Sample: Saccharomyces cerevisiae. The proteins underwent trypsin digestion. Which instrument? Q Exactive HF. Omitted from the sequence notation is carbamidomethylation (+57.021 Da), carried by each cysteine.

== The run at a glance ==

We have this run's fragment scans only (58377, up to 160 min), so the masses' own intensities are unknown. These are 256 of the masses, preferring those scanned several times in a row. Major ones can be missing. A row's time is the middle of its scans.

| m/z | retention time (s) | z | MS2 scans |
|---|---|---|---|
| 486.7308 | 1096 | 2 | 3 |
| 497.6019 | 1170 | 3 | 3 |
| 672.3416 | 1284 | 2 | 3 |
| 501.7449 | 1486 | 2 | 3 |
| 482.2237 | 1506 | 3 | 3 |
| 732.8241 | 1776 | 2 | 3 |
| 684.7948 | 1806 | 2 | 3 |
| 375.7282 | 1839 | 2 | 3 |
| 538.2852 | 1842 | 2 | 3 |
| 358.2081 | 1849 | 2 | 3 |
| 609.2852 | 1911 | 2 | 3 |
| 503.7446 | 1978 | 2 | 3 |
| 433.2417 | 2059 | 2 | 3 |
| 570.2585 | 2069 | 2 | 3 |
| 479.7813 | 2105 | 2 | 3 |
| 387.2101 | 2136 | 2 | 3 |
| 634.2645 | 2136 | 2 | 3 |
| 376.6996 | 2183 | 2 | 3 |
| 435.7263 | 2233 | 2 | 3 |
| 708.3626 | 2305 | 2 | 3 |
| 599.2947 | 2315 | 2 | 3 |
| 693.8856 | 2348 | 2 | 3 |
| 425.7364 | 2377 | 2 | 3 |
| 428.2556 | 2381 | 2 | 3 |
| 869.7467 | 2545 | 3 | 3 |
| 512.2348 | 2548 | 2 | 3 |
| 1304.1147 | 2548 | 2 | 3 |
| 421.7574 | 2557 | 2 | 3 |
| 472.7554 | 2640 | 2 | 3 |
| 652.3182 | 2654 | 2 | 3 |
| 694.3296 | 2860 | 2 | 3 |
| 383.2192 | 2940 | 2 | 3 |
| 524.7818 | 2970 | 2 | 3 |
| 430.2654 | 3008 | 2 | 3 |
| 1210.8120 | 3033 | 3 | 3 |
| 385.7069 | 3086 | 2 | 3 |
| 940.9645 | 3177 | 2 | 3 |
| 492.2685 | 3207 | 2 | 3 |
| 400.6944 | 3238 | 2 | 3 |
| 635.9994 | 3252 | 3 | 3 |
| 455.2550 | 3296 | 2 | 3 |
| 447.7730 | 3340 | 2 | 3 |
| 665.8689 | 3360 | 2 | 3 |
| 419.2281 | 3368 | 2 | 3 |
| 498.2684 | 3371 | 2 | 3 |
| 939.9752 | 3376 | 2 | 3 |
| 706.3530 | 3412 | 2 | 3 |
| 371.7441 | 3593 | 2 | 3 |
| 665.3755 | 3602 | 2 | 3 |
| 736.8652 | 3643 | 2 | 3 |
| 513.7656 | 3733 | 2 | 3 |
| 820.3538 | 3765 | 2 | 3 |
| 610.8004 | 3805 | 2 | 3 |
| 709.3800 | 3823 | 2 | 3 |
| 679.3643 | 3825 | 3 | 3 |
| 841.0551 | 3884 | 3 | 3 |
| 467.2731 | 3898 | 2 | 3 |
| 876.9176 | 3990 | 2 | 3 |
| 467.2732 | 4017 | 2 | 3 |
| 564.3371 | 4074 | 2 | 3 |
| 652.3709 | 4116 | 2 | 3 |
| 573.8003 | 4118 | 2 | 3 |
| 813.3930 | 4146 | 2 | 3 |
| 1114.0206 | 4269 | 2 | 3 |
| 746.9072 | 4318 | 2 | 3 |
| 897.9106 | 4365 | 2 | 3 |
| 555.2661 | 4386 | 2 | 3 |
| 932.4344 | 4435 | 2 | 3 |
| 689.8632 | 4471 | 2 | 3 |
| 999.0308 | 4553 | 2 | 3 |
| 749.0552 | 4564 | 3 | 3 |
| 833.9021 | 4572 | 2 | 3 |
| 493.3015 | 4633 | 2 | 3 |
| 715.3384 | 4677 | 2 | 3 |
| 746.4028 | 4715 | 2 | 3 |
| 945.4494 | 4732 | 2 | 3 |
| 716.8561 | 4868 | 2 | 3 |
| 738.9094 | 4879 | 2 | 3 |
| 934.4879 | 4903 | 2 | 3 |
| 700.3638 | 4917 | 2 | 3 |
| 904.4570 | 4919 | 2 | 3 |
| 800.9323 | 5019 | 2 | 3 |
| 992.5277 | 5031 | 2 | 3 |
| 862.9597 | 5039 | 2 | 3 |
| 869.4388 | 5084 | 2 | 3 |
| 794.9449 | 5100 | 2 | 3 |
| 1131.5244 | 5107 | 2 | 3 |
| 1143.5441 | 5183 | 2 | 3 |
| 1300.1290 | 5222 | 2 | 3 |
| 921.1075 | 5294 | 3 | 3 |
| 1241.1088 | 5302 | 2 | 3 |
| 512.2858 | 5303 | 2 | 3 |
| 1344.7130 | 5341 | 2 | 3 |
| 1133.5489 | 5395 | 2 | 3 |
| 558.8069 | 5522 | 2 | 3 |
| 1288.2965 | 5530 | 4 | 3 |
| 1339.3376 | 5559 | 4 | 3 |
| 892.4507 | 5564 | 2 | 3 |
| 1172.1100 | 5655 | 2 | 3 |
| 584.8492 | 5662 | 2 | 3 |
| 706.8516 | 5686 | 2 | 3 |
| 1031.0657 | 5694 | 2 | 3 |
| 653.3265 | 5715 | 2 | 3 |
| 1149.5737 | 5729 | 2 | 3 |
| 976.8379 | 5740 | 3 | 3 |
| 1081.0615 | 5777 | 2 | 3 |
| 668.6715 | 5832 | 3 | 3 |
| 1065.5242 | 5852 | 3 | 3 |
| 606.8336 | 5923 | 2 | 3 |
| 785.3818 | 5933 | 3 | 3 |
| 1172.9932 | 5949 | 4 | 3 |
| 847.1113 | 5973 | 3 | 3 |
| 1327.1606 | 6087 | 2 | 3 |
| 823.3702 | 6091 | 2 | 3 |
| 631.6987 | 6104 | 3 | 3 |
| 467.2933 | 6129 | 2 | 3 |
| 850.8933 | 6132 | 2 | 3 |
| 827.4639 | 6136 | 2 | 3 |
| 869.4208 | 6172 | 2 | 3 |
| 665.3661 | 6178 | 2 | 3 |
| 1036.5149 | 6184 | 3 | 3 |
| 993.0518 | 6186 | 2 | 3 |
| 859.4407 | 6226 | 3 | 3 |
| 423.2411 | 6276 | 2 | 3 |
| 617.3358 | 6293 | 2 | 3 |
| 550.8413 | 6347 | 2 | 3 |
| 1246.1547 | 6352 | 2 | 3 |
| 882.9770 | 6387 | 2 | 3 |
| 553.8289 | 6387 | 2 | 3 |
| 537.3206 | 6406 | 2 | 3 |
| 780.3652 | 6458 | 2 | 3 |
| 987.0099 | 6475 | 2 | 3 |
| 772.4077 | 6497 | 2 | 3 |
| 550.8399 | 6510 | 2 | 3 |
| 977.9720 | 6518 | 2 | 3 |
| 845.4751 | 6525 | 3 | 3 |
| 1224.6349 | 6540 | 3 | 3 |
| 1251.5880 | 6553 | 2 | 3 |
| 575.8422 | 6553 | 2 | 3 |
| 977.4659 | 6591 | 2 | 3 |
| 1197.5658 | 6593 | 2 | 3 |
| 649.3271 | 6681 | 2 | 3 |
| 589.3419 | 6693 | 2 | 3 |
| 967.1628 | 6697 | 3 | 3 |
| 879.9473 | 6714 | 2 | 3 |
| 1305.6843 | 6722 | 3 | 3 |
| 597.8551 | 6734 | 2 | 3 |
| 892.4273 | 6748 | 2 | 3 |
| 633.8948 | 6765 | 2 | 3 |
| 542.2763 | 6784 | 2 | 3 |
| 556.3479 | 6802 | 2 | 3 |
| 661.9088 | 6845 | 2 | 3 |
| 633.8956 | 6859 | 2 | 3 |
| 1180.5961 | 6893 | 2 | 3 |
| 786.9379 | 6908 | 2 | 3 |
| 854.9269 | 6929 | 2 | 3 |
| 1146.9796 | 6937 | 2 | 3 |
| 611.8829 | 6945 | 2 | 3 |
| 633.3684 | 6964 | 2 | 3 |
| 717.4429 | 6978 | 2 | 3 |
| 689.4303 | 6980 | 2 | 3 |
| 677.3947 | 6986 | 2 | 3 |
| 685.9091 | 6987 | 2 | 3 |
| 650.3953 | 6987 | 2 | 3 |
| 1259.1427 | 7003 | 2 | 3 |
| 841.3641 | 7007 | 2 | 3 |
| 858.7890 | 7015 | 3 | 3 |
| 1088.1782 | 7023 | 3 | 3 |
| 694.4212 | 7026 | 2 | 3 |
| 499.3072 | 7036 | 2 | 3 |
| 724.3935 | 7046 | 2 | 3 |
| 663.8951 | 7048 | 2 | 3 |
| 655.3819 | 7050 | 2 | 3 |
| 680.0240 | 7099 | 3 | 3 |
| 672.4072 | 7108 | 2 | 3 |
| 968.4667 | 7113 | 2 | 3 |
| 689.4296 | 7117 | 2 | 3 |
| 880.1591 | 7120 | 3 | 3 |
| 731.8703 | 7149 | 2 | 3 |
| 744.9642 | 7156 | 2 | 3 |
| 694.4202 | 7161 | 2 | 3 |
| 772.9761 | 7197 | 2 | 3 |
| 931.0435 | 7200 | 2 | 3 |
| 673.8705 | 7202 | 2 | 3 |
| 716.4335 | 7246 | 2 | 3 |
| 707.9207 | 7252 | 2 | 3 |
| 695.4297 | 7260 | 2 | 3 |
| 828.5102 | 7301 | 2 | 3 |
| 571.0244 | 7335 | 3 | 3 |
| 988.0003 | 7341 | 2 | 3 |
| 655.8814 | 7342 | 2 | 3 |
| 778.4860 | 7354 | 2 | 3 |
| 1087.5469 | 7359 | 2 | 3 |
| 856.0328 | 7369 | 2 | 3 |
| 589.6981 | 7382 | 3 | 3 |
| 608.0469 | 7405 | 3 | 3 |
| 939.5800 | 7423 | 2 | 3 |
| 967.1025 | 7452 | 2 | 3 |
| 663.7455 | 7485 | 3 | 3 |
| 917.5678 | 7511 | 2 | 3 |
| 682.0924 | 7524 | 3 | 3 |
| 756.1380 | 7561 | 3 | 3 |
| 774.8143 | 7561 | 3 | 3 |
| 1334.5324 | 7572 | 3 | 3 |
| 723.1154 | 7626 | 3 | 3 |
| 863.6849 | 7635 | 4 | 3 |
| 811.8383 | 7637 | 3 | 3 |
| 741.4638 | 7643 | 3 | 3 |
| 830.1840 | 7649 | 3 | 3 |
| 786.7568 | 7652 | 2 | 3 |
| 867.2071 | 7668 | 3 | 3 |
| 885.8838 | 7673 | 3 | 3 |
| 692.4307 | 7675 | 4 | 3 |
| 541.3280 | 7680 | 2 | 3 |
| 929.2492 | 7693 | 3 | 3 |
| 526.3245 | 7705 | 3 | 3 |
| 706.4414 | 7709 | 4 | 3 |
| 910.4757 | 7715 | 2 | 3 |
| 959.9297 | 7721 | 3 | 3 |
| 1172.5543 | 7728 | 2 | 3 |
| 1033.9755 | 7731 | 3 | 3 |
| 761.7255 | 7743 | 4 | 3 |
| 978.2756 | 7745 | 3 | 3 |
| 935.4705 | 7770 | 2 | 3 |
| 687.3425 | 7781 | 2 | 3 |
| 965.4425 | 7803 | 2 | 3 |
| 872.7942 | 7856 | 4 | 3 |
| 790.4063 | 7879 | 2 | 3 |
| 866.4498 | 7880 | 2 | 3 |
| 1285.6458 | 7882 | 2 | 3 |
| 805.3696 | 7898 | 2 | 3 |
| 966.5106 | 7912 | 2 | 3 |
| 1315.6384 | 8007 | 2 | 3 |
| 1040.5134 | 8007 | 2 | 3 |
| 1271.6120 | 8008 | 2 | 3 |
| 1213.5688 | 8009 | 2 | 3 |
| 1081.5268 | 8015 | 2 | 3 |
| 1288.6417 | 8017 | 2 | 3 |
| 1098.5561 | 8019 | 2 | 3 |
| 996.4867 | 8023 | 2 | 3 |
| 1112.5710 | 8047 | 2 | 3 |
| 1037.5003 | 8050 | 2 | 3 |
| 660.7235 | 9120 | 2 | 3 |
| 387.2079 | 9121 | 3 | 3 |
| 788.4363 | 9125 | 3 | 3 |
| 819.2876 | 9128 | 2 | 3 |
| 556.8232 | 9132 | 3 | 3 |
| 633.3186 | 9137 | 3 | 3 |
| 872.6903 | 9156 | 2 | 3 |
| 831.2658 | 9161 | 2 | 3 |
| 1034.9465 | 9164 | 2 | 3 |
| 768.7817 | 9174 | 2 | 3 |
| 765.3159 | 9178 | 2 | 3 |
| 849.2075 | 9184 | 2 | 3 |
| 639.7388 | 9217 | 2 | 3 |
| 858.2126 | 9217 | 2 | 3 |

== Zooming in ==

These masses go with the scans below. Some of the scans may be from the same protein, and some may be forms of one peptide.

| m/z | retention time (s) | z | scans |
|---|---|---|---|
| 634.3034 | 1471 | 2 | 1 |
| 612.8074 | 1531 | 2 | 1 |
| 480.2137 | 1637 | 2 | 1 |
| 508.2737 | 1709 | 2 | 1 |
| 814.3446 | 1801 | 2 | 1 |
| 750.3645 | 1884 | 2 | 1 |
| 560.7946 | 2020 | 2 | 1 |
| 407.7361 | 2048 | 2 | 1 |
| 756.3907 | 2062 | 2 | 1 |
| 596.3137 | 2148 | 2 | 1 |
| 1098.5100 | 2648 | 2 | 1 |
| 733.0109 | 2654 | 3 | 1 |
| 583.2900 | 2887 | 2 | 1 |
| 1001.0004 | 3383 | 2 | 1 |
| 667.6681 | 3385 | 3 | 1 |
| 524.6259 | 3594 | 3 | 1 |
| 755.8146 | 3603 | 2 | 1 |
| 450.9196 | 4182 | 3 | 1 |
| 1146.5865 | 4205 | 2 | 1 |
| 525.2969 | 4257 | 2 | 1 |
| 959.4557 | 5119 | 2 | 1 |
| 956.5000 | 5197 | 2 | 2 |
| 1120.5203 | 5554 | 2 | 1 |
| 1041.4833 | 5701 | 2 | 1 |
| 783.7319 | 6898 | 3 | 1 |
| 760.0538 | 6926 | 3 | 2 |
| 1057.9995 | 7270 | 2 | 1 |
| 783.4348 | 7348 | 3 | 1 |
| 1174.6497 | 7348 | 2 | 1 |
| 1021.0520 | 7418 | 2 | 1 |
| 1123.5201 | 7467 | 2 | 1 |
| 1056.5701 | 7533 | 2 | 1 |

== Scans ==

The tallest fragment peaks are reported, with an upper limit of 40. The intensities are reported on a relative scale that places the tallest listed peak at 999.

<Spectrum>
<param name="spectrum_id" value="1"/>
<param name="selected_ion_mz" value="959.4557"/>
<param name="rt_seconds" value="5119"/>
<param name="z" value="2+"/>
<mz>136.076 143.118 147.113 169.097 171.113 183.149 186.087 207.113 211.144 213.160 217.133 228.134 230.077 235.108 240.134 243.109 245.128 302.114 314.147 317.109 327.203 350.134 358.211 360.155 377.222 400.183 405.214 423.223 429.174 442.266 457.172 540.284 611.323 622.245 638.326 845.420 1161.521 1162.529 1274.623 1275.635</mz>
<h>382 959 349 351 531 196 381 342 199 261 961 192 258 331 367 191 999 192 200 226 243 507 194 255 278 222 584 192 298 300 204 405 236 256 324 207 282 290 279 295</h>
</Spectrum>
Candidates:
* AVNDPFISNDYAAYMVK - secure, 99%
Matched peaks: {"a2": 143.118, "b2": 171.113, "internal DYA": 350.134, "y4": 540.284, "imm Y": 136.076, "y1": 147.113, "y11 M+1": 1275.635, "y10 M+1": 1162.529, "y10": 1161.521, "y11": 1274.623, "y3": 377.222, "internal DPF": 360.155, "y5": 611.323, "internal SND": 317.109, "b4": 400.183, "y7": 845.420, "internal PFI": 358.211}

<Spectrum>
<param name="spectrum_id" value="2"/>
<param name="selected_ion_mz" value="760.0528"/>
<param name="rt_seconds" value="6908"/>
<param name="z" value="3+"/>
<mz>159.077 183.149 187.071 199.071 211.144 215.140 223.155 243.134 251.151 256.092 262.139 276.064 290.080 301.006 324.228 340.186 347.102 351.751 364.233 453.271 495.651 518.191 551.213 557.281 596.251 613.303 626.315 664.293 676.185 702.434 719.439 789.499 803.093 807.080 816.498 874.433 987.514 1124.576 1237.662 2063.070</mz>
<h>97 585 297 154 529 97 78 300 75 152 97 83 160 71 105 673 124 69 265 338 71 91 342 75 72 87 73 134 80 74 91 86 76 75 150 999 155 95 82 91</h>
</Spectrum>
Candidates:
* ADCEPIEILLHLPLLCEDK - secure, 99%
Matched peaks: {"y7": 874.433, "internal EPI": 340.186, "y4": 551.213, "internal PIEI": 453.271, "b2": 187.071, "internal LLH": 364.233, "y8": 987.514, "y5": 664.293, "b3": 347.102, "internal LPL": 324.228, "a2": 159.077, "y2": 262.139, "y9": 1124.576, "internal LCED": 518.191, "internal PLLCE": 613.303, "y10": 1237.662}

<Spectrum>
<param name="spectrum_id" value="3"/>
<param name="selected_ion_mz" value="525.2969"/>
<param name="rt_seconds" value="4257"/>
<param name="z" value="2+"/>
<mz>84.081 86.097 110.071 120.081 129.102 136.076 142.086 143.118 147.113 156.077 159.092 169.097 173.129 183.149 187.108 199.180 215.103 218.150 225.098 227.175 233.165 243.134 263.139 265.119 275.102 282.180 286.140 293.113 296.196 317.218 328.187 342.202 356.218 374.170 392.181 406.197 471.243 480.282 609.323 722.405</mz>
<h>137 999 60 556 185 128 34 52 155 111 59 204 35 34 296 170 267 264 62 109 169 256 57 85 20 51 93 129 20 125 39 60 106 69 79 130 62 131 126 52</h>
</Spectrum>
Candidates:
* VDLIEYVAK - secure, 99%
Matched peaks: {"imm L/I": 86.097, "a2": 187.108, "b2": 215.103, "y2": 218.150, "internal IE": 243.134, "y1-18": 129.102, "internal LI-28": 199.180, "y1": 147.113, "imm K-17": 84.081, "y4": 480.282, "internal IEY": 406.197, "internal EY": 293.113, "imm Y": 136.076, "y5": 609.323, "y3": 317.218, "internal LI": 227.175, "internal LIE": 356.218, "internal EY-28": 265.119, "internal EYV": 392.181, "internal EYV-18": 374.170, "internal DLIE": 471.243, "internal DLI": 342.202, "internal YV": 263.139, "y6": 722.405, "b3": 328.187, "internal EY-18": 275.102}

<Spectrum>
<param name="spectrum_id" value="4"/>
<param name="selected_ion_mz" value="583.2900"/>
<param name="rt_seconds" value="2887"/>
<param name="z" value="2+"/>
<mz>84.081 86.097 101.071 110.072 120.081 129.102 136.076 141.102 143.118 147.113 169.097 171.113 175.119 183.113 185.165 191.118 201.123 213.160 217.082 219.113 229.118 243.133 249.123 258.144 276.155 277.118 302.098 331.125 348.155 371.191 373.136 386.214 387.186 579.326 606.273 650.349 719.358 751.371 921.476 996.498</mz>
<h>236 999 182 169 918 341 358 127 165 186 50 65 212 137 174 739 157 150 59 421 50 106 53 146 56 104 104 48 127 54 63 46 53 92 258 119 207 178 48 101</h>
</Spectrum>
Candidates:
* AFEVLSNEEK - secure, 99%
Matched peaks: {"imm L/I": 86.097, "imm F": 120.081, "a2": 191.118, "b2": 219.113, "y1-18": 129.102, "y5": 606.273, "imm K-17": 84.081, "y6": 719.358, "y1": 147.113, "internal VL-28": 185.165, "internal LS": 201.123, "internal VL": 213.160, "y2-18": 258.144, "internal LS-18": 183.113, "b3": 348.155, "internal FE": 277.118, "internal NEE": 373.136, "y2": 276.155, "y3-18": 387.186, "internal FE-28": 249.123, "internal EV": 229.118, "internal SNE": 331.125}

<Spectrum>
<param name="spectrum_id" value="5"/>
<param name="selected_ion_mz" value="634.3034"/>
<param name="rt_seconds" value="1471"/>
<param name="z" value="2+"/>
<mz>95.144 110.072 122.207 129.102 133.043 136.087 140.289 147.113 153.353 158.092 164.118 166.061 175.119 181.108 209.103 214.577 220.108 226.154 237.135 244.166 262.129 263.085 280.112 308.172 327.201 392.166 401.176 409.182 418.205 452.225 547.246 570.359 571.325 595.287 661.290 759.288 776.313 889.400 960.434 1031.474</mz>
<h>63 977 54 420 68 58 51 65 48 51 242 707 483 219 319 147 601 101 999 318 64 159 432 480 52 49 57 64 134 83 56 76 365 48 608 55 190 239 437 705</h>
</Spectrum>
Candidates:
* VHAALDNEAGDR - secure, 99%
Matched peaks: {"b2": 237.135, "imm H": 110.072, "y10": 1031.474, "y6": 661.290, "y1": 175.119, "b3": 308.172, "y9": 960.434, "internal HA": 209.103, "y8": 889.400, "internal HA-28": 181.108, "y7": 776.313, "y4": 418.205, "y4-17": 401.176, "y5": 547.246, "y7-17": 759.288, "y1-17": 158.092}

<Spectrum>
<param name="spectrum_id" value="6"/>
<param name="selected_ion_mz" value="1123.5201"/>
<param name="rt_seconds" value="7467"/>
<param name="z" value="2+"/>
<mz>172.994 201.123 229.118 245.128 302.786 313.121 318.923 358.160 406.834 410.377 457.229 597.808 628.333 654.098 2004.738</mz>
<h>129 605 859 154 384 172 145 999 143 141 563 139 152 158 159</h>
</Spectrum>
Candidates:
* DIEVVAVNDPFISNDYAAYM - uncertain, 60%
Matched peaks: {"b3": 358.160, "b2": 229.118, "a2": 201.123, "b4": 457.229, "y2": 313.121, "internal PF": 245.128}

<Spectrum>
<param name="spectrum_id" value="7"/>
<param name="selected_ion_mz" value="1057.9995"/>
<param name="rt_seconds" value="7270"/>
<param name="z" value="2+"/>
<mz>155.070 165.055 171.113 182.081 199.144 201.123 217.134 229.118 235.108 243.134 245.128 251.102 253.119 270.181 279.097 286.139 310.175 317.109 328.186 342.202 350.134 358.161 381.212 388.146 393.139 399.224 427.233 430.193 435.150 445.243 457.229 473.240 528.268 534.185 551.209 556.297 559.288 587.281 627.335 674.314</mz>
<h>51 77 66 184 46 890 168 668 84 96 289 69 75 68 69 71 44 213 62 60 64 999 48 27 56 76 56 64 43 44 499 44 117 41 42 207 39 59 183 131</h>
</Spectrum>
Candidates:
* DIEVVAVNDPFISNDYAAY - probable, 90%
Matched peaks: {"b3": 358.161, "a2": 201.123, "b2": 229.118, "b4": 457.229, "internal PF": 245.128, "internal SND": 317.109, "b5": 556.297, "y1": 182.081, "b6": 627.335, "internal PF-28": 217.134, "internal PFISND": 674.314, "internal IE": 243.134, "y2-18": 235.108, "internal EVVA": 399.224, "y2": 253.119, "internal DY": 279.097, "internal DY-28": 251.102, "internal VVA": 270.181, "internal VA": 171.113, "internal DYA": 350.134, "internal ISND": 430.193, "internal EVV": 328.186, "internal IEV": 342.202, "internal NDY": 393.139, "internal VV": 199.144, "internal PFIS": 445.243, "internal EVV-18": 310.175, "internal DPFI": 473.240, "internal PFISN": 559.288}

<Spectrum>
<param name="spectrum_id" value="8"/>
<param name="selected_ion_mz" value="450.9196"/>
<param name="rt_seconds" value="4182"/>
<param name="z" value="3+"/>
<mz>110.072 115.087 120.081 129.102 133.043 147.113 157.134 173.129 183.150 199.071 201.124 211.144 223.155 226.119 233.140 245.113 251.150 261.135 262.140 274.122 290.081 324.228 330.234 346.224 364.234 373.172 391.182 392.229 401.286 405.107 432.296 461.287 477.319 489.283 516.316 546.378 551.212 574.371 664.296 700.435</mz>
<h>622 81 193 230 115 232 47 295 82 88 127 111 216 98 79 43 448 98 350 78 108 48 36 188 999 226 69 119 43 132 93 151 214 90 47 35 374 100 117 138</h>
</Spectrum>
Against scan 2, the neutral mass is about 927.40 Da lighter. Recurring here: scan 2's y2, y4 and y5.
Candidates:
* LLHLPLLCEDK - probable, 95%
Matched peaks: {"b3": 364.234, "imm H": 110.072, "internal LH": 251.150, "y4": 551.212, "y2": 262.140, "y1": 147.113, "y1-18": 129.102, "y3-18": 373.172, "internal LH-28": 223.155, "b4": 477.319, "b3-18": 346.224, "internal LHLP": 461.287, "internal CED": 405.107, "y5": 664.296, "imm C(cam)": 133.043, "internal LP": 211.144, "internal CE": 290.081, "b5": 574.371, "internal LP-28": 183.150, "internal LC": 274.122, "y3": 391.182, "internal LPL": 324.228, "y2-17": 245.113, "a5": 546.378}

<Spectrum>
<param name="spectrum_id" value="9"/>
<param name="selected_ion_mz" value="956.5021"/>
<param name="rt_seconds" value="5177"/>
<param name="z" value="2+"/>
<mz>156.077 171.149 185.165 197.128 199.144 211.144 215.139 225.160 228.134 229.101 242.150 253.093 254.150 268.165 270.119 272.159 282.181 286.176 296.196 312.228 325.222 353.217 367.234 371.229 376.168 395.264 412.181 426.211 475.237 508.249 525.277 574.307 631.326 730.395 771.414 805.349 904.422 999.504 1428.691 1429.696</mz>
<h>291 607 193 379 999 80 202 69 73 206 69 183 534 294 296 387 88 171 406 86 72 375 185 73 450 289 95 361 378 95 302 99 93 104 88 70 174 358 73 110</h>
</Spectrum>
Candidates:
* VVITAPSSSAPMFVVGVNH - secure, 99%
Matched peaks: {"b2": 199.144, "a2": 171.149, "internal PMF": 376.168, "internal IT-18": 197.128, "internal PMFV": 475.237, "y4": 426.211, "y9": 999.504, "y5": 525.277, "y2": 270.119, "internal ITA-18": 268.165, "y1": 156.077, "b4-18": 395.264, "internal PM": 229.101, "internal IT": 215.139, "y2-17": 253.093, "internal ITA": 286.176, "y14 M+1": 1429.696, "internal PMFVV": 574.307, "y5-17": 508.249, "internal PMFVVG": 631.326, "y7": 771.414, "b3": 312.228, "y14": 1428.691}

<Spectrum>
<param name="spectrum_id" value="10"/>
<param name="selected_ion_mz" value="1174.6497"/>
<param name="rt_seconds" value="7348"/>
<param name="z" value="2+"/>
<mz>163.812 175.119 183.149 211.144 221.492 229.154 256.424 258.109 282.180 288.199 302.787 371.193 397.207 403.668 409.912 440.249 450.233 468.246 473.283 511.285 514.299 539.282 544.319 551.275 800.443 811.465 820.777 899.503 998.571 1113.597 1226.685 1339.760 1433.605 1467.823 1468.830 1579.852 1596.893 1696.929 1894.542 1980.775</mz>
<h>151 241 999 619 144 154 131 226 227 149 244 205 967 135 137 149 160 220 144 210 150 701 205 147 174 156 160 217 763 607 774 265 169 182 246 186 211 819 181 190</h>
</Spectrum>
Candidates:
* PLADAALTQQILDVVQQAANLR - secure, 99%
Matched peaks: {"a2": 183.149, "b4": 397.207, "y15": 1696.929, "y11": 1226.685, "y9": 998.571, "b6": 539.282, "b2": 211.144, "y10": 1113.597, "y12": 1339.760, "y13 M+1": 1468.830, "y1": 175.119, "b3": 282.180, "internal ADA": 258.109, "b5": 468.246, "y8": 899.503, "a6": 511.285, "y5": 544.319, "internal LADA": 371.193, "y13": 1467.823, "y7": 800.443, "b5-18": 450.233, "a5": 440.249, "y2": 288.199, "y4": 473.283}

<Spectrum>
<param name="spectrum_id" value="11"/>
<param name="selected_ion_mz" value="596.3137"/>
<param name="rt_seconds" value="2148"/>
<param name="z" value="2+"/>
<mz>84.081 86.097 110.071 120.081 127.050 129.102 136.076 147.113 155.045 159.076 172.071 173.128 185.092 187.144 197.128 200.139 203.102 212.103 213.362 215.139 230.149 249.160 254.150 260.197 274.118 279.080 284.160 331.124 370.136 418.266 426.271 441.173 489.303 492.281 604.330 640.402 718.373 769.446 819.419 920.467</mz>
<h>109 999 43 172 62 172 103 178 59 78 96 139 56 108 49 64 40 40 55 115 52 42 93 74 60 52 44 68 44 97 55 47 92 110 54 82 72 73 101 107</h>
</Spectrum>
Candidates:
* ASITTNDASAIK - secure, 99%
Matched peaks: {"imm L/I": 86.097, "y1": 147.113, "y1-18": 129.102, "internal IT": 215.139, "imm K-17": 84.081, "internal IT-28": 187.144, "y9": 920.467, "y8": 819.419, "y4": 418.266, "b3-18": 254.150, "y5": 489.303, "b2": 159.076, "y2": 260.197, "y7": 718.373, "internal TND": 331.124, "internal TT-18": 185.092, "y6": 604.330, "internal IT-18": 197.128, "internal TT": 203.102}

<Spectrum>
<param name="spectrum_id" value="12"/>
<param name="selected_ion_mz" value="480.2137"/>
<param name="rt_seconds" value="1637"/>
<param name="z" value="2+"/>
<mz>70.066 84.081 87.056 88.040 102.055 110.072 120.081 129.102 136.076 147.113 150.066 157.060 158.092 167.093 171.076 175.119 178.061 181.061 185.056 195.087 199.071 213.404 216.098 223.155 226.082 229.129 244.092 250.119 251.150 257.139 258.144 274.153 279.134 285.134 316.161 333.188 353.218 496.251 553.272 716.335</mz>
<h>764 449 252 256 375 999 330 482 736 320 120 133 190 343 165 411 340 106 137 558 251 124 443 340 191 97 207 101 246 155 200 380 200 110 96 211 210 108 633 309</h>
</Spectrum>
Candidates:
* NEYGYSAR - secure, 99%
Matched peaks: {"imm Y": 136.076, "y5": 553.272, "a2": 216.098, "y1": 175.119, "imm E": 102.055, "y6": 716.335, "a1": 87.056, "y3": 333.188, "b2": 244.092, "b2-18": 226.082, "y1-17": 158.092, "y4": 496.251, "y2-17": 229.129, "y3-17": 316.161}

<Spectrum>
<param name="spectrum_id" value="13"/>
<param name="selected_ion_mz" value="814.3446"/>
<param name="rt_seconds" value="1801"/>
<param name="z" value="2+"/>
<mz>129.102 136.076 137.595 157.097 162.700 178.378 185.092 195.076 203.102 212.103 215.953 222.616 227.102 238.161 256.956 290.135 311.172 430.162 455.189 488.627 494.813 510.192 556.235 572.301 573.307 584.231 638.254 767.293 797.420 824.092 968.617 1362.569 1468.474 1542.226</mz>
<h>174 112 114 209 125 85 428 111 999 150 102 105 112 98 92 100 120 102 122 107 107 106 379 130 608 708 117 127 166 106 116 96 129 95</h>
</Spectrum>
Candidates:
* NEHEGAEGNESAISPS - probable, 90%
Matched peaks: {"y2": 203.102, "y2-18": 185.092, "b7": 767.293, "b6": 638.254, "b4": 510.192, "y3": 290.135}

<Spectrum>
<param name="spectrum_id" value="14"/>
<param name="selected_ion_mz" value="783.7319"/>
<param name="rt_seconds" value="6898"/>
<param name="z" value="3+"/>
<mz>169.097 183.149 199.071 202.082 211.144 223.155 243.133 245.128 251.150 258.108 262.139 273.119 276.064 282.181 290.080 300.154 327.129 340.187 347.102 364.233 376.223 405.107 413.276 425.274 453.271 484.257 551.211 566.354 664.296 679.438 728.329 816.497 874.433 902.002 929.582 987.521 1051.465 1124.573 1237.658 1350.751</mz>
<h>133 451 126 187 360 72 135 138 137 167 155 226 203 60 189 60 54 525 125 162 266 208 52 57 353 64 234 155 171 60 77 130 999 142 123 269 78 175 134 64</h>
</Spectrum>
Relative to scan 2, this peptide measures about 71.04 Da heavier. Shared peaks include that scan's y2, y4, y5, y7, y8, y9 and y10. Moved by the same mass: scan 2's b2 to 258.108 (b3 here).
Candidates:
* AADCEPIEILLHLPLLCEDK - secure, 99%
Matched peaks: {"y7": 874.433, "internal EPI": 340.187, "internal PIEI": 453.271, "y8": 987.521, "y4": 551.211, "internal DCE": 405.107, "y9": 1124.573, "y5": 664.296, "b3": 258.108, "internal LLH": 364.233, "internal PIEIL": 566.354, "y2": 262.139, "y15^2": 902.002, "y10": 1237.658, "internal ADC": 347.102, "internal PLLCED": 728.329, "y11": 1350.751, "internal PLLC": 484.257, "internal PIEILL": 679.438}

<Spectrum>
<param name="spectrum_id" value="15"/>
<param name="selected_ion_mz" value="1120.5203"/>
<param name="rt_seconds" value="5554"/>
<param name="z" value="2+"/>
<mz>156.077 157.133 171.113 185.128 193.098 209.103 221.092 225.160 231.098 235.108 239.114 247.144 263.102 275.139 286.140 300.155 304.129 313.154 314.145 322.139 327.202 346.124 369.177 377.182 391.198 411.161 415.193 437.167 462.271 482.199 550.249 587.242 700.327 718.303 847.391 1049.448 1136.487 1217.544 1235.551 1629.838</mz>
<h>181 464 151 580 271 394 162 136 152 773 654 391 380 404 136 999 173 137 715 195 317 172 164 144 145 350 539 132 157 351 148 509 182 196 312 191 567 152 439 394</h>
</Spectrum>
Candidates:
* GVLGYTEDAVVSSDFLGDTHAS - probable, 90%
Matched peaks: {"y3": 314.145, "y11": 1136.487, "y4": 415.193, "y6": 587.242, "y12": 1235.551, "internal GDTH": 411.161, "b4": 327.202, "y8": 847.391, "internal GYT": 322.139, "y10": 1049.448, "y7": 700.327, "internal GYT-18": 304.129, "internal TED": 346.124, "y12-18": 1217.544, "internal DAV": 286.140, "internal SSDF": 437.167}

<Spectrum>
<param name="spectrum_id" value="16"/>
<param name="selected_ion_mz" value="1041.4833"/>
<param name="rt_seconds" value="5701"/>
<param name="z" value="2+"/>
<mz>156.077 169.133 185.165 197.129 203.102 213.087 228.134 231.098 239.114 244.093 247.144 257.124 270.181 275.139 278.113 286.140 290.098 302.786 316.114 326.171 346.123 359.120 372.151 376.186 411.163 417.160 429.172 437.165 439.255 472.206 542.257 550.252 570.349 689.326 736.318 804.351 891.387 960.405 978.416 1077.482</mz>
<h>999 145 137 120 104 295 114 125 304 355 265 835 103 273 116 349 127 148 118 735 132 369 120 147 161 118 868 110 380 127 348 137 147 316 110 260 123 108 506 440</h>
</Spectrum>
Relative to scan 15, this peptide measures about 158.07 Da lighter. Shifted by that mass: scan 15's y3 to 156.077 (y1 here), y4 to 257.124 (y2 here), y6 to 429.172 (y4 here), y7 to 542.257 (y5 here), y8 to 689.326 (y6 here).
Candidates:
* GVLGYTEDAVVSSDFLGDTH - secure, 99%
Matched peaks: {"y1": 156.077, "y4": 429.172, "y2": 257.124, "y9": 978.416, "y10": 1077.482, "internal DAV": 286.140, "y5": 542.257, "y6": 689.326, "y2-18": 239.114, "internal TE-18": 213.087, "y7": 804.351, "y4-18": 411.163, "internal DFL": 376.186, "internal TED": 346.123, "internal SSD": 290.098, "internal TE": 231.098, "y8": 891.387, "y3": 372.151, "internal EDA": 316.114, "internal TEDA": 417.160, "internal SSDF": 437.165, "y9-18": 960.405, "internal TE-28": 203.102, "b3": 270.181}

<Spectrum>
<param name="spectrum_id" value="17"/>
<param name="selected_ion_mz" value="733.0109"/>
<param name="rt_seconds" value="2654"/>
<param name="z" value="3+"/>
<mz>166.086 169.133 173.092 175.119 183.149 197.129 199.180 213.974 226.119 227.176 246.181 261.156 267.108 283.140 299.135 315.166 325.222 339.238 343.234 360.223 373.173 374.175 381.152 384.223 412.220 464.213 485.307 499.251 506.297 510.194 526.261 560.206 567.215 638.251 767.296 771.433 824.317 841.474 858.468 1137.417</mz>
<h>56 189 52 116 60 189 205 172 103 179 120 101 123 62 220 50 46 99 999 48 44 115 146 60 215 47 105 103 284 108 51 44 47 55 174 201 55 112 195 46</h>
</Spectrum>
Candidates:
* NEHEGAEGNESAISPSNLVNK via the M+1 peak - secure, 99%
Matched peaks: {"internal PSN": 299.135, "internal PSNL": 412.220, "y7": 771.433, "y8": 858.468, "b7": 767.296, "b3": 381.152, "b4": 510.194, "y2": 261.156, "b8": 824.317, "b6": 638.251, "internal SNL": 315.166, "y3": 360.223, "b5": 567.215, "b11-17": 1137.417}

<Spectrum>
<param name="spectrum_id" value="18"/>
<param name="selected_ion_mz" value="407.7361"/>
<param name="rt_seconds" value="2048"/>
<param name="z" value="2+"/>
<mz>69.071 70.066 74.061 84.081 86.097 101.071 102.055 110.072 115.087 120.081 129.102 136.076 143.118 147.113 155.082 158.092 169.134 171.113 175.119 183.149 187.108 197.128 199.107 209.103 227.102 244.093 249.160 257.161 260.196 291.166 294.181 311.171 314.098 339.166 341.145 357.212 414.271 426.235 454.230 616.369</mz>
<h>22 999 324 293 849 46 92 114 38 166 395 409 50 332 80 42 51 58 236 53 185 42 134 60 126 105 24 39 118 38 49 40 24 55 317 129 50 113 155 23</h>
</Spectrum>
Candidates:
* TPENLIK - uncertain, 50%
Matched peaks: {"imm P": 70.066, "imm L/I": 86.097, "y1-18": 129.102, "y1": 147.113, "a1": 74.061, "internal PEN": 341.145, "imm K-17": 84.081, "internal PENL": 454.230, "b2": 199.107, "y6^2": 357.212, "internal PE": 227.102, "y2": 260.196, "internal EN": 244.093, "imm E": 102.055, "a2": 171.113, "y5": 616.369}

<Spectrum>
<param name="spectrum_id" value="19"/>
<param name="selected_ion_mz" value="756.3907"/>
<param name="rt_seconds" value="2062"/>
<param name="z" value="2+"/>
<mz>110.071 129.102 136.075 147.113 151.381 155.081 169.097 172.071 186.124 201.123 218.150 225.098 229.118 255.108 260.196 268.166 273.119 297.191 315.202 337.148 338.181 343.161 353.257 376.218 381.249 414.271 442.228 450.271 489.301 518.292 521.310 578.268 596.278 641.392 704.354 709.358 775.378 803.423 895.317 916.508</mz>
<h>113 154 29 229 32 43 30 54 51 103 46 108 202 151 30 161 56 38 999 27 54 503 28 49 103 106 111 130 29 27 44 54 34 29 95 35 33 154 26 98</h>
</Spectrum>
Candidates:
* NGTVSHIVGENGSIK - secure, 99%
Matched peaks: {"y1": 147.113, "y8": 803.423, "y1-18": 129.102, "b3-18": 255.108, "imm H": 110.071, "y9": 916.508, "y7": 704.354, "b3": 273.119, "b6-18": 578.268, "internal SHI": 338.181, "b2": 172.071, "b7": 709.358, "b6": 596.278, "y2": 260.196, "y5": 518.292}

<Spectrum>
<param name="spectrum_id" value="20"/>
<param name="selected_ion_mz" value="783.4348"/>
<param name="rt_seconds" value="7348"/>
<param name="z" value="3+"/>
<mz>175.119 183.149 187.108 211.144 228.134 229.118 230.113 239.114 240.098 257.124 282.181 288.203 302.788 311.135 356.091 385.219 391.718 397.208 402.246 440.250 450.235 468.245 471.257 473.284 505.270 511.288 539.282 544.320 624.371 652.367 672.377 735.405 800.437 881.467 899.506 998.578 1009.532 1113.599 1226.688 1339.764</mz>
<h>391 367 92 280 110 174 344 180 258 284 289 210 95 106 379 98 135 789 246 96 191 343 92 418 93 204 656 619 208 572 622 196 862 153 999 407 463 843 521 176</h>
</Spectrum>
Same neutral mass as scan 10, at another charge and at about the same time. The peaks in common include scan 10's y4, y5, y7, y8, y9, y10, y11 and y12.
Candidates:
* PLADAALTQQILDVVQQAANLR - secure, 99%
Matched peaks: {"y8": 899.506, "y7": 800.437, "y10": 1113.599, "b4": 397.208, "b6": 539.282, "y6": 672.377, "y5": 544.320, "b7": 652.367, "y11": 1226.688, "b10": 1009.532, "y4": 473.284, "y9": 998.578, "y1": 175.119, "a2": 183.149, "internal TQ": 230.113, "b5": 468.245, "b3": 282.181, "internal QQ": 257.124, "b2": 211.144, "y3": 402.246, "y2": 288.203, "a7": 624.371, "a6": 511.288, "b8-18": 735.405, "b5-18": 450.235, "y12": 1339.764, "internal LD": 229.118, "b9": 881.467, "internal VQ": 228.134, "y3-17": 385.219, "a5": 440.250, "internal LTQQ": 471.257}

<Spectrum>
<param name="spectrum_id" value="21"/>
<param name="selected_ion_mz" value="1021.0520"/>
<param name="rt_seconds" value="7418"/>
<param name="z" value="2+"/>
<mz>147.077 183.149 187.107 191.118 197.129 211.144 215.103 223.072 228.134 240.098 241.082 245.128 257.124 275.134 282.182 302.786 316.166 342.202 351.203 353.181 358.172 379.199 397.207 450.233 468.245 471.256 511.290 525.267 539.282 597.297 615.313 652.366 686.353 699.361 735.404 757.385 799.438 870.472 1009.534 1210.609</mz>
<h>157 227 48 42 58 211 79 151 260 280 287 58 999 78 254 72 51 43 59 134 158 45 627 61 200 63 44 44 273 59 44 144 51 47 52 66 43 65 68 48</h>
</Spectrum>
Candidates:
* AFPLADAALTQQILDVVQQ - probable, 90%
Matched peaks: {"y2-18": 257.124, "y1": 147.077, "y2": 275.134, "b8": 757.385, "b9": 870.472, "b6-18": 597.297, "b7": 686.353, "b3": 316.166, "b12-17": 1210.609, "b6": 615.313, "a2": 191.118}

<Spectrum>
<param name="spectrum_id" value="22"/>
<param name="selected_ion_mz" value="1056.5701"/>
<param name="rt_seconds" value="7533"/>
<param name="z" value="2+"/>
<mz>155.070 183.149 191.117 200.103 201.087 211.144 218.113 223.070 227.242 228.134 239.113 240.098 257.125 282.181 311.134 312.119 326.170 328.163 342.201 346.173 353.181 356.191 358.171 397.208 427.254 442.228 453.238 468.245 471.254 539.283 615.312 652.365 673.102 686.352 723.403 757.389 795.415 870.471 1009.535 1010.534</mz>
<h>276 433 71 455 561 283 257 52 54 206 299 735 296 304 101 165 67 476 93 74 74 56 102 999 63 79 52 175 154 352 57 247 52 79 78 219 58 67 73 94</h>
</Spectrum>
Against scan 21, the neutral mass is about 71.04 Da heavier. Recurring here: that scan's b6, b7, b8 and b9. Moved by the same mass: scan 21's y1 to 218.113 (y2 here), y2 to 346.173 (y3 here).
Candidates:
* AFPLADAALTQQILDVVQQA - probable, 90%
Matched peaks: {"y2-17": 201.087, "y3-18": 328.163, "y2-18": 200.103, "y2": 218.113, "b8": 757.389, "b7": 686.352, "y3": 346.173, "a2": 191.117, "b9": 870.471, "b6": 615.312}

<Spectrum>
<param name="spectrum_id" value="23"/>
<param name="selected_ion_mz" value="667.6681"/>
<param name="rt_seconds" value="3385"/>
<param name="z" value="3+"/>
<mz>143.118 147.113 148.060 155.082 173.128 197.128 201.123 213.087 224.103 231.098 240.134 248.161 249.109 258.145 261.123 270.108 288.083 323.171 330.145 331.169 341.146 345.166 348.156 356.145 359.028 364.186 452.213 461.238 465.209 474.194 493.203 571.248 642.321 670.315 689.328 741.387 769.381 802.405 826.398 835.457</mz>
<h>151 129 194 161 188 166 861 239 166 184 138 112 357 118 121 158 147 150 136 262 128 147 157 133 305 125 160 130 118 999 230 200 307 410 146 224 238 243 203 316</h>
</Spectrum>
Candidates:
* SRDDPVVGPDQPYSIVEK - probable, 90%
Matched peaks: {"b4": 474.194, "b6": 670.315, "y7": 835.457, "a6": 642.321, "a3": 331.169, "b7": 769.381, "a7": 741.387, "b8": 826.398, "b5": 571.248, "internal GPD": 270.108, "internal PYS": 348.156, "internal PYS-18": 330.145, "internal PYSI": 461.238, "y1": 147.113, "internal PDQ": 341.146, "internal YSI": 364.186, "y2-18": 258.145}

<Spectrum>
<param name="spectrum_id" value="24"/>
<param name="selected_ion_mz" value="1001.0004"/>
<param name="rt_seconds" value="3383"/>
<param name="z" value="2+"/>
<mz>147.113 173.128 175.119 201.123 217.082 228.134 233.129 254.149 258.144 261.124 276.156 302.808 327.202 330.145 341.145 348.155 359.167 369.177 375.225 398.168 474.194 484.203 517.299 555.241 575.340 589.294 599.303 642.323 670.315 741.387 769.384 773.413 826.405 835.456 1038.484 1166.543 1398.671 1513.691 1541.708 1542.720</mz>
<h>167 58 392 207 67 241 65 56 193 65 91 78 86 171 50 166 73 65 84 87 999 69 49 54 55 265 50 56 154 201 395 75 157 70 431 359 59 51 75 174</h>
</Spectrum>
Same neutral mass as scan 23, in a different charge state and at about the same time. Shared peaks include that scan's b4, b6, b7, b8, y1 and y7.
Candidates:
* SRDDPVVGPDQPYSIVEK - secure, 99%
Matched peaks: {"b4": 474.194, "b10": 1038.484, "b7": 769.384, "b11": 1166.543, "internal SI": 201.123, "a7": 741.387, "y2-18": 258.144, "internal PYS-18": 330.145, "y1": 147.113, "internal PYS": 348.155, "b8": 826.405, "b6": 670.315, "y2": 276.156, "internal GPDQ": 398.168, "y3": 375.225, "b3": 359.167, "y7": 835.456, "internal VGPD": 369.177, "internal PY": 261.124, "internal PY-28": 233.129, "internal SI-28": 173.128, "a6": 642.323, "internal VGP": 254.149, "y5": 575.340, "b14": 1513.691, "internal PDQ": 341.145}

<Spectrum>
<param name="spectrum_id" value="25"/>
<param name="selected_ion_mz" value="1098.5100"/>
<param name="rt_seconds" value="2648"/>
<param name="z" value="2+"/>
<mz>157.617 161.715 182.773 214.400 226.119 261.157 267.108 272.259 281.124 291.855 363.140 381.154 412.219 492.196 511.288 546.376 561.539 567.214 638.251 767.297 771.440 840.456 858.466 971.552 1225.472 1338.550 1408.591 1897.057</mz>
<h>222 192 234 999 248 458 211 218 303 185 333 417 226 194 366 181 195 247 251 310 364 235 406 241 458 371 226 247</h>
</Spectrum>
Relative to scan 13, this peptide measures about 568.33 Da heavier. Recurring here: that scan's b6 and b7. Moved by the same mass: scan 13's y2 to 771.440 (y7 here), y3 to 858.466 (y8 here).
Candidates:
* NEHEGAEGNESAISPSNLVNK - probable, 90%
Matched peaks: {"y2": 261.157, "b12": 1225.472, "b3": 381.154, "y8": 858.466, "b13": 1338.550, "internal PSNLV": 511.288, "y7": 771.440, "b3-18": 363.140, "b7": 767.297, "b6": 638.251, "b5": 567.214, "y9": 971.552, "y8-18": 840.456, "internal PSNL": 412.219, "internal EH": 267.108}

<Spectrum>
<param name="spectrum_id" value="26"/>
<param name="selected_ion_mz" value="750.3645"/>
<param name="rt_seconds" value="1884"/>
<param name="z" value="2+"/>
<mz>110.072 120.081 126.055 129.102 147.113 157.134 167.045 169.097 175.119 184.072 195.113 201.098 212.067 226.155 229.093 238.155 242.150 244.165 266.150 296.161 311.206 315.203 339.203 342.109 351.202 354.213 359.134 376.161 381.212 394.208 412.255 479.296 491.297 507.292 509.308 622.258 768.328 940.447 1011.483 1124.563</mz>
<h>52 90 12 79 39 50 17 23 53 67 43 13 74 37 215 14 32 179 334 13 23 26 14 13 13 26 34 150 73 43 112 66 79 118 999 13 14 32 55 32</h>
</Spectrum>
Candidates:
* NNFLAENSHTQPK - secure, 99%
Matched peaks: {"b2": 229.093, "y2": 244.165, "b3": 376.161, "imm F": 120.081, "y1-18": 129.102, "b2-17": 212.067, "y9": 1011.483, "imm H": 110.072, "y1": 147.113, "y2-18": 226.155, "b3-17": 359.134, "y10": 1124.563, "y8": 940.447, "y3-18": 354.213, "a2": 201.098}

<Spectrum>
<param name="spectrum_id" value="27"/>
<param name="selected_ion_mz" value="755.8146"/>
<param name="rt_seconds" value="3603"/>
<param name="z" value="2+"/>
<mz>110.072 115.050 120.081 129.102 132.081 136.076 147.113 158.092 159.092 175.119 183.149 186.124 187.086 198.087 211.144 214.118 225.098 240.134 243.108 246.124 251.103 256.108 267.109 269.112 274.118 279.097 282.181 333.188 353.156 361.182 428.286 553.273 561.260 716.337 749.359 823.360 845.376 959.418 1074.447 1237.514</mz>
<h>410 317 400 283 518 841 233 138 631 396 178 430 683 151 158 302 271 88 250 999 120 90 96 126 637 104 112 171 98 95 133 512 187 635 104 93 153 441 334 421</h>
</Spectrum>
Against scan 12, this peptide measures about 551.20 Da heavier. The peaks in common include that scan's y1, y3, y5 and y6.
Candidates:
* SWYDNEYGYSAR - secure, 99%
Matched peaks: {"a2": 246.124, "imm Y": 136.076, "b2": 274.118, "y6": 716.337, "imm W": 159.092, "y5": 553.273, "y8": 959.418, "y10": 1237.514, "y1": 175.119, "y9": 1074.447, "y3": 333.188, "y7": 845.376, "y1-17": 158.092, "internal YS": 251.103, "internal YD": 279.097, "b2-18": 256.108}

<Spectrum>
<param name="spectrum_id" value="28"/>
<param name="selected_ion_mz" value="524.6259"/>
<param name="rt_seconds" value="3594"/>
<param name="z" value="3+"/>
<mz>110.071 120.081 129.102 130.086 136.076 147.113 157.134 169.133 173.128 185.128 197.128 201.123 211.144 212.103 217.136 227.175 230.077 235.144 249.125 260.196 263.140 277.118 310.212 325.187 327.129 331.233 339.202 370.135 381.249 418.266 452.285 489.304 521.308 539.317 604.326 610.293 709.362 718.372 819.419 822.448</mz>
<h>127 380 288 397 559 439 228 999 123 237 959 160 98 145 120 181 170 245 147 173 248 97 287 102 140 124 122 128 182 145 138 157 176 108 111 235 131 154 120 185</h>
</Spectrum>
Compared with scan 11, the neutral mass is about 380.24 Da heavier. Recurring here: that scan's y1, y2, y4, y5, y6, y7 and y8. Moved by the same mass: scan 11's b2 to 539.317 (b6 here).
Candidates:
* PVIAASITTNDASAIK - secure, 99%
Matched peaks: {"a2": 169.133, "b2": 197.128, "y1": 147.113, "y1-17": 130.086, "y1-18": 129.102, "b3": 310.212, "internal IA": 185.128, "internal IA-28": 157.134, "b4": 381.249, "b6-18": 521.308, "y2": 260.196, "internal ND": 230.077, "y4-17^2": 201.123, "y5": 489.304, "y7": 718.372, "y4": 418.266, "b5": 452.285, "y3": 331.233, "y8": 819.419, "y6": 604.326, "b6": 539.317}

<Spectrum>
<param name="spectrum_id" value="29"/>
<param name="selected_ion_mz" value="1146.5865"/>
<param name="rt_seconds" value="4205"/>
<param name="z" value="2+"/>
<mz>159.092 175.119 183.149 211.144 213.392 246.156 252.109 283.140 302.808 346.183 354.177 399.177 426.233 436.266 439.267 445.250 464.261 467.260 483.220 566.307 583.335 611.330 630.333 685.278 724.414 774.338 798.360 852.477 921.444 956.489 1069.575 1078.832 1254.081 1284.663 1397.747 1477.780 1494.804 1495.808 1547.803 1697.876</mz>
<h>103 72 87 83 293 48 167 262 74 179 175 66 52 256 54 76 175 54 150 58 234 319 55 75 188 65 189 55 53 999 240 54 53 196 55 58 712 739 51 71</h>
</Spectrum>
Candidates:
* LPANAESDPLSQLPQTNAVGNR - secure, 99%
Matched peaks: {"y9": 956.489, "y14 M+1": 1495.808, "y14": 1494.804, "internal PAN": 283.140, "y10": 1069.575, "y12": 1284.663, "b8": 798.360, "y3": 346.183, "internal PANA": 354.177, "internal PANAE": 483.220, "a2": 183.149, "b2": 211.144, "y4": 445.250, "y1": 175.119, "y14-17": 1477.780, "y6": 630.333, "y13": 1397.747, "a5": 439.267, "b5": 467.260, "internal PLSQ": 426.233}

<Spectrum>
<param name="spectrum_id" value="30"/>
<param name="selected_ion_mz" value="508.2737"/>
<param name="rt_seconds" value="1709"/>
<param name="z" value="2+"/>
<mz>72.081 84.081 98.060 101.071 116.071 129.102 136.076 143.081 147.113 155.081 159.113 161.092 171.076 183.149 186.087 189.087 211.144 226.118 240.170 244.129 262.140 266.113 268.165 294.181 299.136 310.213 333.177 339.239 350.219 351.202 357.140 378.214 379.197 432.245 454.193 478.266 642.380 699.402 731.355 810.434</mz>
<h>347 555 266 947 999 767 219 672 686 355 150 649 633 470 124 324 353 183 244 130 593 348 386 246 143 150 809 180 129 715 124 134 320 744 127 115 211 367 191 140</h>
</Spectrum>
Candidates:
* STQGPIVADK - secure, 99%
Matched peaks: {"imm Q": 101.071, "y3": 333.177, "y1-18": 129.102, "y4": 432.245, "y1": 147.113, "a2": 161.092, "b2-18": 171.076, "y2": 262.140, "imm K-17": 84.081, "internal GPI": 268.165, "y7": 699.402, "imm V": 72.081, "b2": 189.087, "y6": 642.380, "internal PIV": 310.213, "b3-18": 299.136, "y8-17": 810.434, "y2-18": 244.129, "b5-17": 454.193, "b4-17": 357.140}

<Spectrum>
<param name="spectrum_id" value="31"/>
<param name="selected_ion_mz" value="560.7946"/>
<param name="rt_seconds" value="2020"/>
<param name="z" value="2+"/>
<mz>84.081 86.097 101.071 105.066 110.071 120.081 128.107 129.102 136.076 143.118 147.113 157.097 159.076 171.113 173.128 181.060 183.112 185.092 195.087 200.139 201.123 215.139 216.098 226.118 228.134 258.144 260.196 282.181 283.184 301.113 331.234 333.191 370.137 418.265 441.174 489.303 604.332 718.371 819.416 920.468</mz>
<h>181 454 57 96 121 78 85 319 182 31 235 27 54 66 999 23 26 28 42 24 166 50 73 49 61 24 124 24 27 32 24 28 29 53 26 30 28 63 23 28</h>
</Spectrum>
Compared with scan 11, this peptide measures about 71.04 Da lighter. Recurring here: scan 11's y1, y2, y4, y5, y6, y7, y8 and y9.
Candidates:
* SITTNDASAIK - secure, 99%
Matched peaks: {"a2": 173.128, "imm L/I": 86.097, "y1-18": 129.102, "y1": 147.113, "imm K-17": 84.081, "b2": 201.123, "y2": 260.196, "internal TN": 216.098, "y7": 718.371, "internal AS": 159.076, "y4": 418.265, "internal IT": 215.139, "internal NDA": 301.113, "y5": 489.303, "y6": 604.332, "y9": 920.468, "b2-18": 183.112, "y3": 331.234, "y8": 819.416}

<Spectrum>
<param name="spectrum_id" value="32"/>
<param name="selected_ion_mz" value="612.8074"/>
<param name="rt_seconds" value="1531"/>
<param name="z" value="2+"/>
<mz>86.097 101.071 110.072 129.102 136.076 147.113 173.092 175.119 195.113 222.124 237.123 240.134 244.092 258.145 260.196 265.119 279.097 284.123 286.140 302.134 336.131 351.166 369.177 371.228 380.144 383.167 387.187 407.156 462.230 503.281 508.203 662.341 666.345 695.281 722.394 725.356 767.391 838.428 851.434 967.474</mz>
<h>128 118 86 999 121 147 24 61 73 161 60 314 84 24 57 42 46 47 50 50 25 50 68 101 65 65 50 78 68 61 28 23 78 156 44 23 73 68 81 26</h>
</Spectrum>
Candidates:
* EKEATYDQIK - secure, 99%
Matched peaks: {"y1-18": 129.102, "b2-18": 240.134, "y1": 147.113, "imm L/I": 86.097, "imm Y": 136.076, "imm Q": 101.071, "y3-17": 371.228, "y5": 666.345, "internal YDQ": 407.156, "y6": 767.391, "y7": 838.428, "b3-18": 369.177, "internal TYD": 380.144, "y4": 503.281, "y2": 260.196, "internal EAT": 302.134, "b3": 387.187, "internal EAT-18": 284.123, "internal TYDQ": 508.203, "y8": 967.474, "b2": 258.145}

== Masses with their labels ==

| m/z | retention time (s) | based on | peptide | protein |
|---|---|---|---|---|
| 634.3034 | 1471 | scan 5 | VHAALDNEAGDR | AIM21 |
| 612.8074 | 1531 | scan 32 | EKEATYDQIK | TDH1 |
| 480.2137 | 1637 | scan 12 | NEYGYSAR | TDH1 |
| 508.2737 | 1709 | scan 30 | STQGPIVADK | PUP1 |
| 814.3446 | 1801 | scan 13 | NEHEGAEGNESAISPS | AIM21 |
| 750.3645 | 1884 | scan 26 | NNFLAENSHTQPK | PUP1 |
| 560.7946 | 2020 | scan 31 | SITTNDASAIK | SNU13 |
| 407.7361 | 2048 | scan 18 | TPENLIK (uncertain) | EHT1, if the peptide is right |
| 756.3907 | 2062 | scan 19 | NGTVSHIVGENGSIK | EHT1 |
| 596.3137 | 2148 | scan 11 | ASITTNDASAIK | SNU13 |
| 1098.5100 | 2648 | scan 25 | NEHEGAEGNESAISPSNLVNK | AIM21 |
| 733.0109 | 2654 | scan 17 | NEHEGAEGNESAISPSNLVNK via the M+1 peak | AIM21 |
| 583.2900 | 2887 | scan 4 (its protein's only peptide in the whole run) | AFEVLSNEEK | HLJ1 (rests on one peptide) |
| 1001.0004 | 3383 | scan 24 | SRDDPVVGPDQPYSIVEK | EHT1 |
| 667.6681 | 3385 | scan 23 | SRDDPVVGPDQPYSIVEK | EHT1 |
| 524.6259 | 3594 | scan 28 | PVIAASITTNDASAIK | SNU13 |
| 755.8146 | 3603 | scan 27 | SWYDNEYGYSAR | TDH1 |
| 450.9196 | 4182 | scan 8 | LLHLPLLCEDK | SNU13 |
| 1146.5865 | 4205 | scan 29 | LPANAESDPLSQLPQTNAVGNR | AIM21 |
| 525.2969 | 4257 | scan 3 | VDLIEYVAK | TDH1 |
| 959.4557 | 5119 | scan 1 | AVNDPFISNDYAAYMVK | TDH1 |
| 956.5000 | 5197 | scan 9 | VVITAPSSSAPMFVVGVNH | TDH1 |
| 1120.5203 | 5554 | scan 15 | GVLGYTEDAVVSSDFLGDTHAS | TDH1 |
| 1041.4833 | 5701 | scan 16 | GVLGYTEDAVVSSDFLGDTH | TDH1 |
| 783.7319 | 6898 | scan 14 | AADCEPIEILLHLPLLCEDK | SNU13 |
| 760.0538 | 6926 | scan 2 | ADCEPIEILLHLPLLCEDK | SNU13 |
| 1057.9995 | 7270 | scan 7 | DIEVVAVNDPFISNDYAAY | TDH1 |
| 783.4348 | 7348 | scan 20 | PLADAALTQQILDVVQQAANLR | SNU13 |
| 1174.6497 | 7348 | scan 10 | PLADAALTQQILDVVQQAANLR | SNU13 |
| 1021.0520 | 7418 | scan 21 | AFPLADAALTQQILDVVQQ | SNU13 |
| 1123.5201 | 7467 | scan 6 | DIEVVAVNDPFISNDYAAYM (uncertain) | TDH1, if the peptide is right |
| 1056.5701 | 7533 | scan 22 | AFPLADAALTQQILDVVQQA | SNU13 |

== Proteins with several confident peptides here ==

- Scans 1, 3, 7, 9, 12, 15, 16, 27 and 32: 9 peptides of Glyceraldehyde-3-phosphate dehydrogenase 1 (TDH1, P00360). These scans cover residues 25-46, 117-135, 248-257, 270-291, 310-321 and 323-331 of its 332 residues. Scan 6 may belong here too.
- Scans 2, 8, 10, 11, 14, 20, 21, 22, 28 and 31: 9 peptides of 13 kDa ribonucleoprotein-associated protein (SNU13, P39990). These scans cover residues 8-31, 55-74 and 96-111 of its 126 residues.
- Scans 5, 13, 17, 25 and 29: 4 peptides of Altered inheritance of mitochondria protein 21 (AIM21, P40563). These scans cover residues 154-174, 194-205 and 595-616 of its 679 residues.
- Scans 19, 23 and 24: 2 peptides of Medium-chain fatty acid ethyl ester synthase/esterase 2 (EHT1, P38295). These scans cover residues 18-32 and 392-409 of its 451 residues. Scan 18 may belong here too.
- Scans 26 and 30: 2 peptides of Proteasome subunit beta type-2 (PUP1, P25043). These scans cover residues 12-24 and 49-58 of its 261 residues.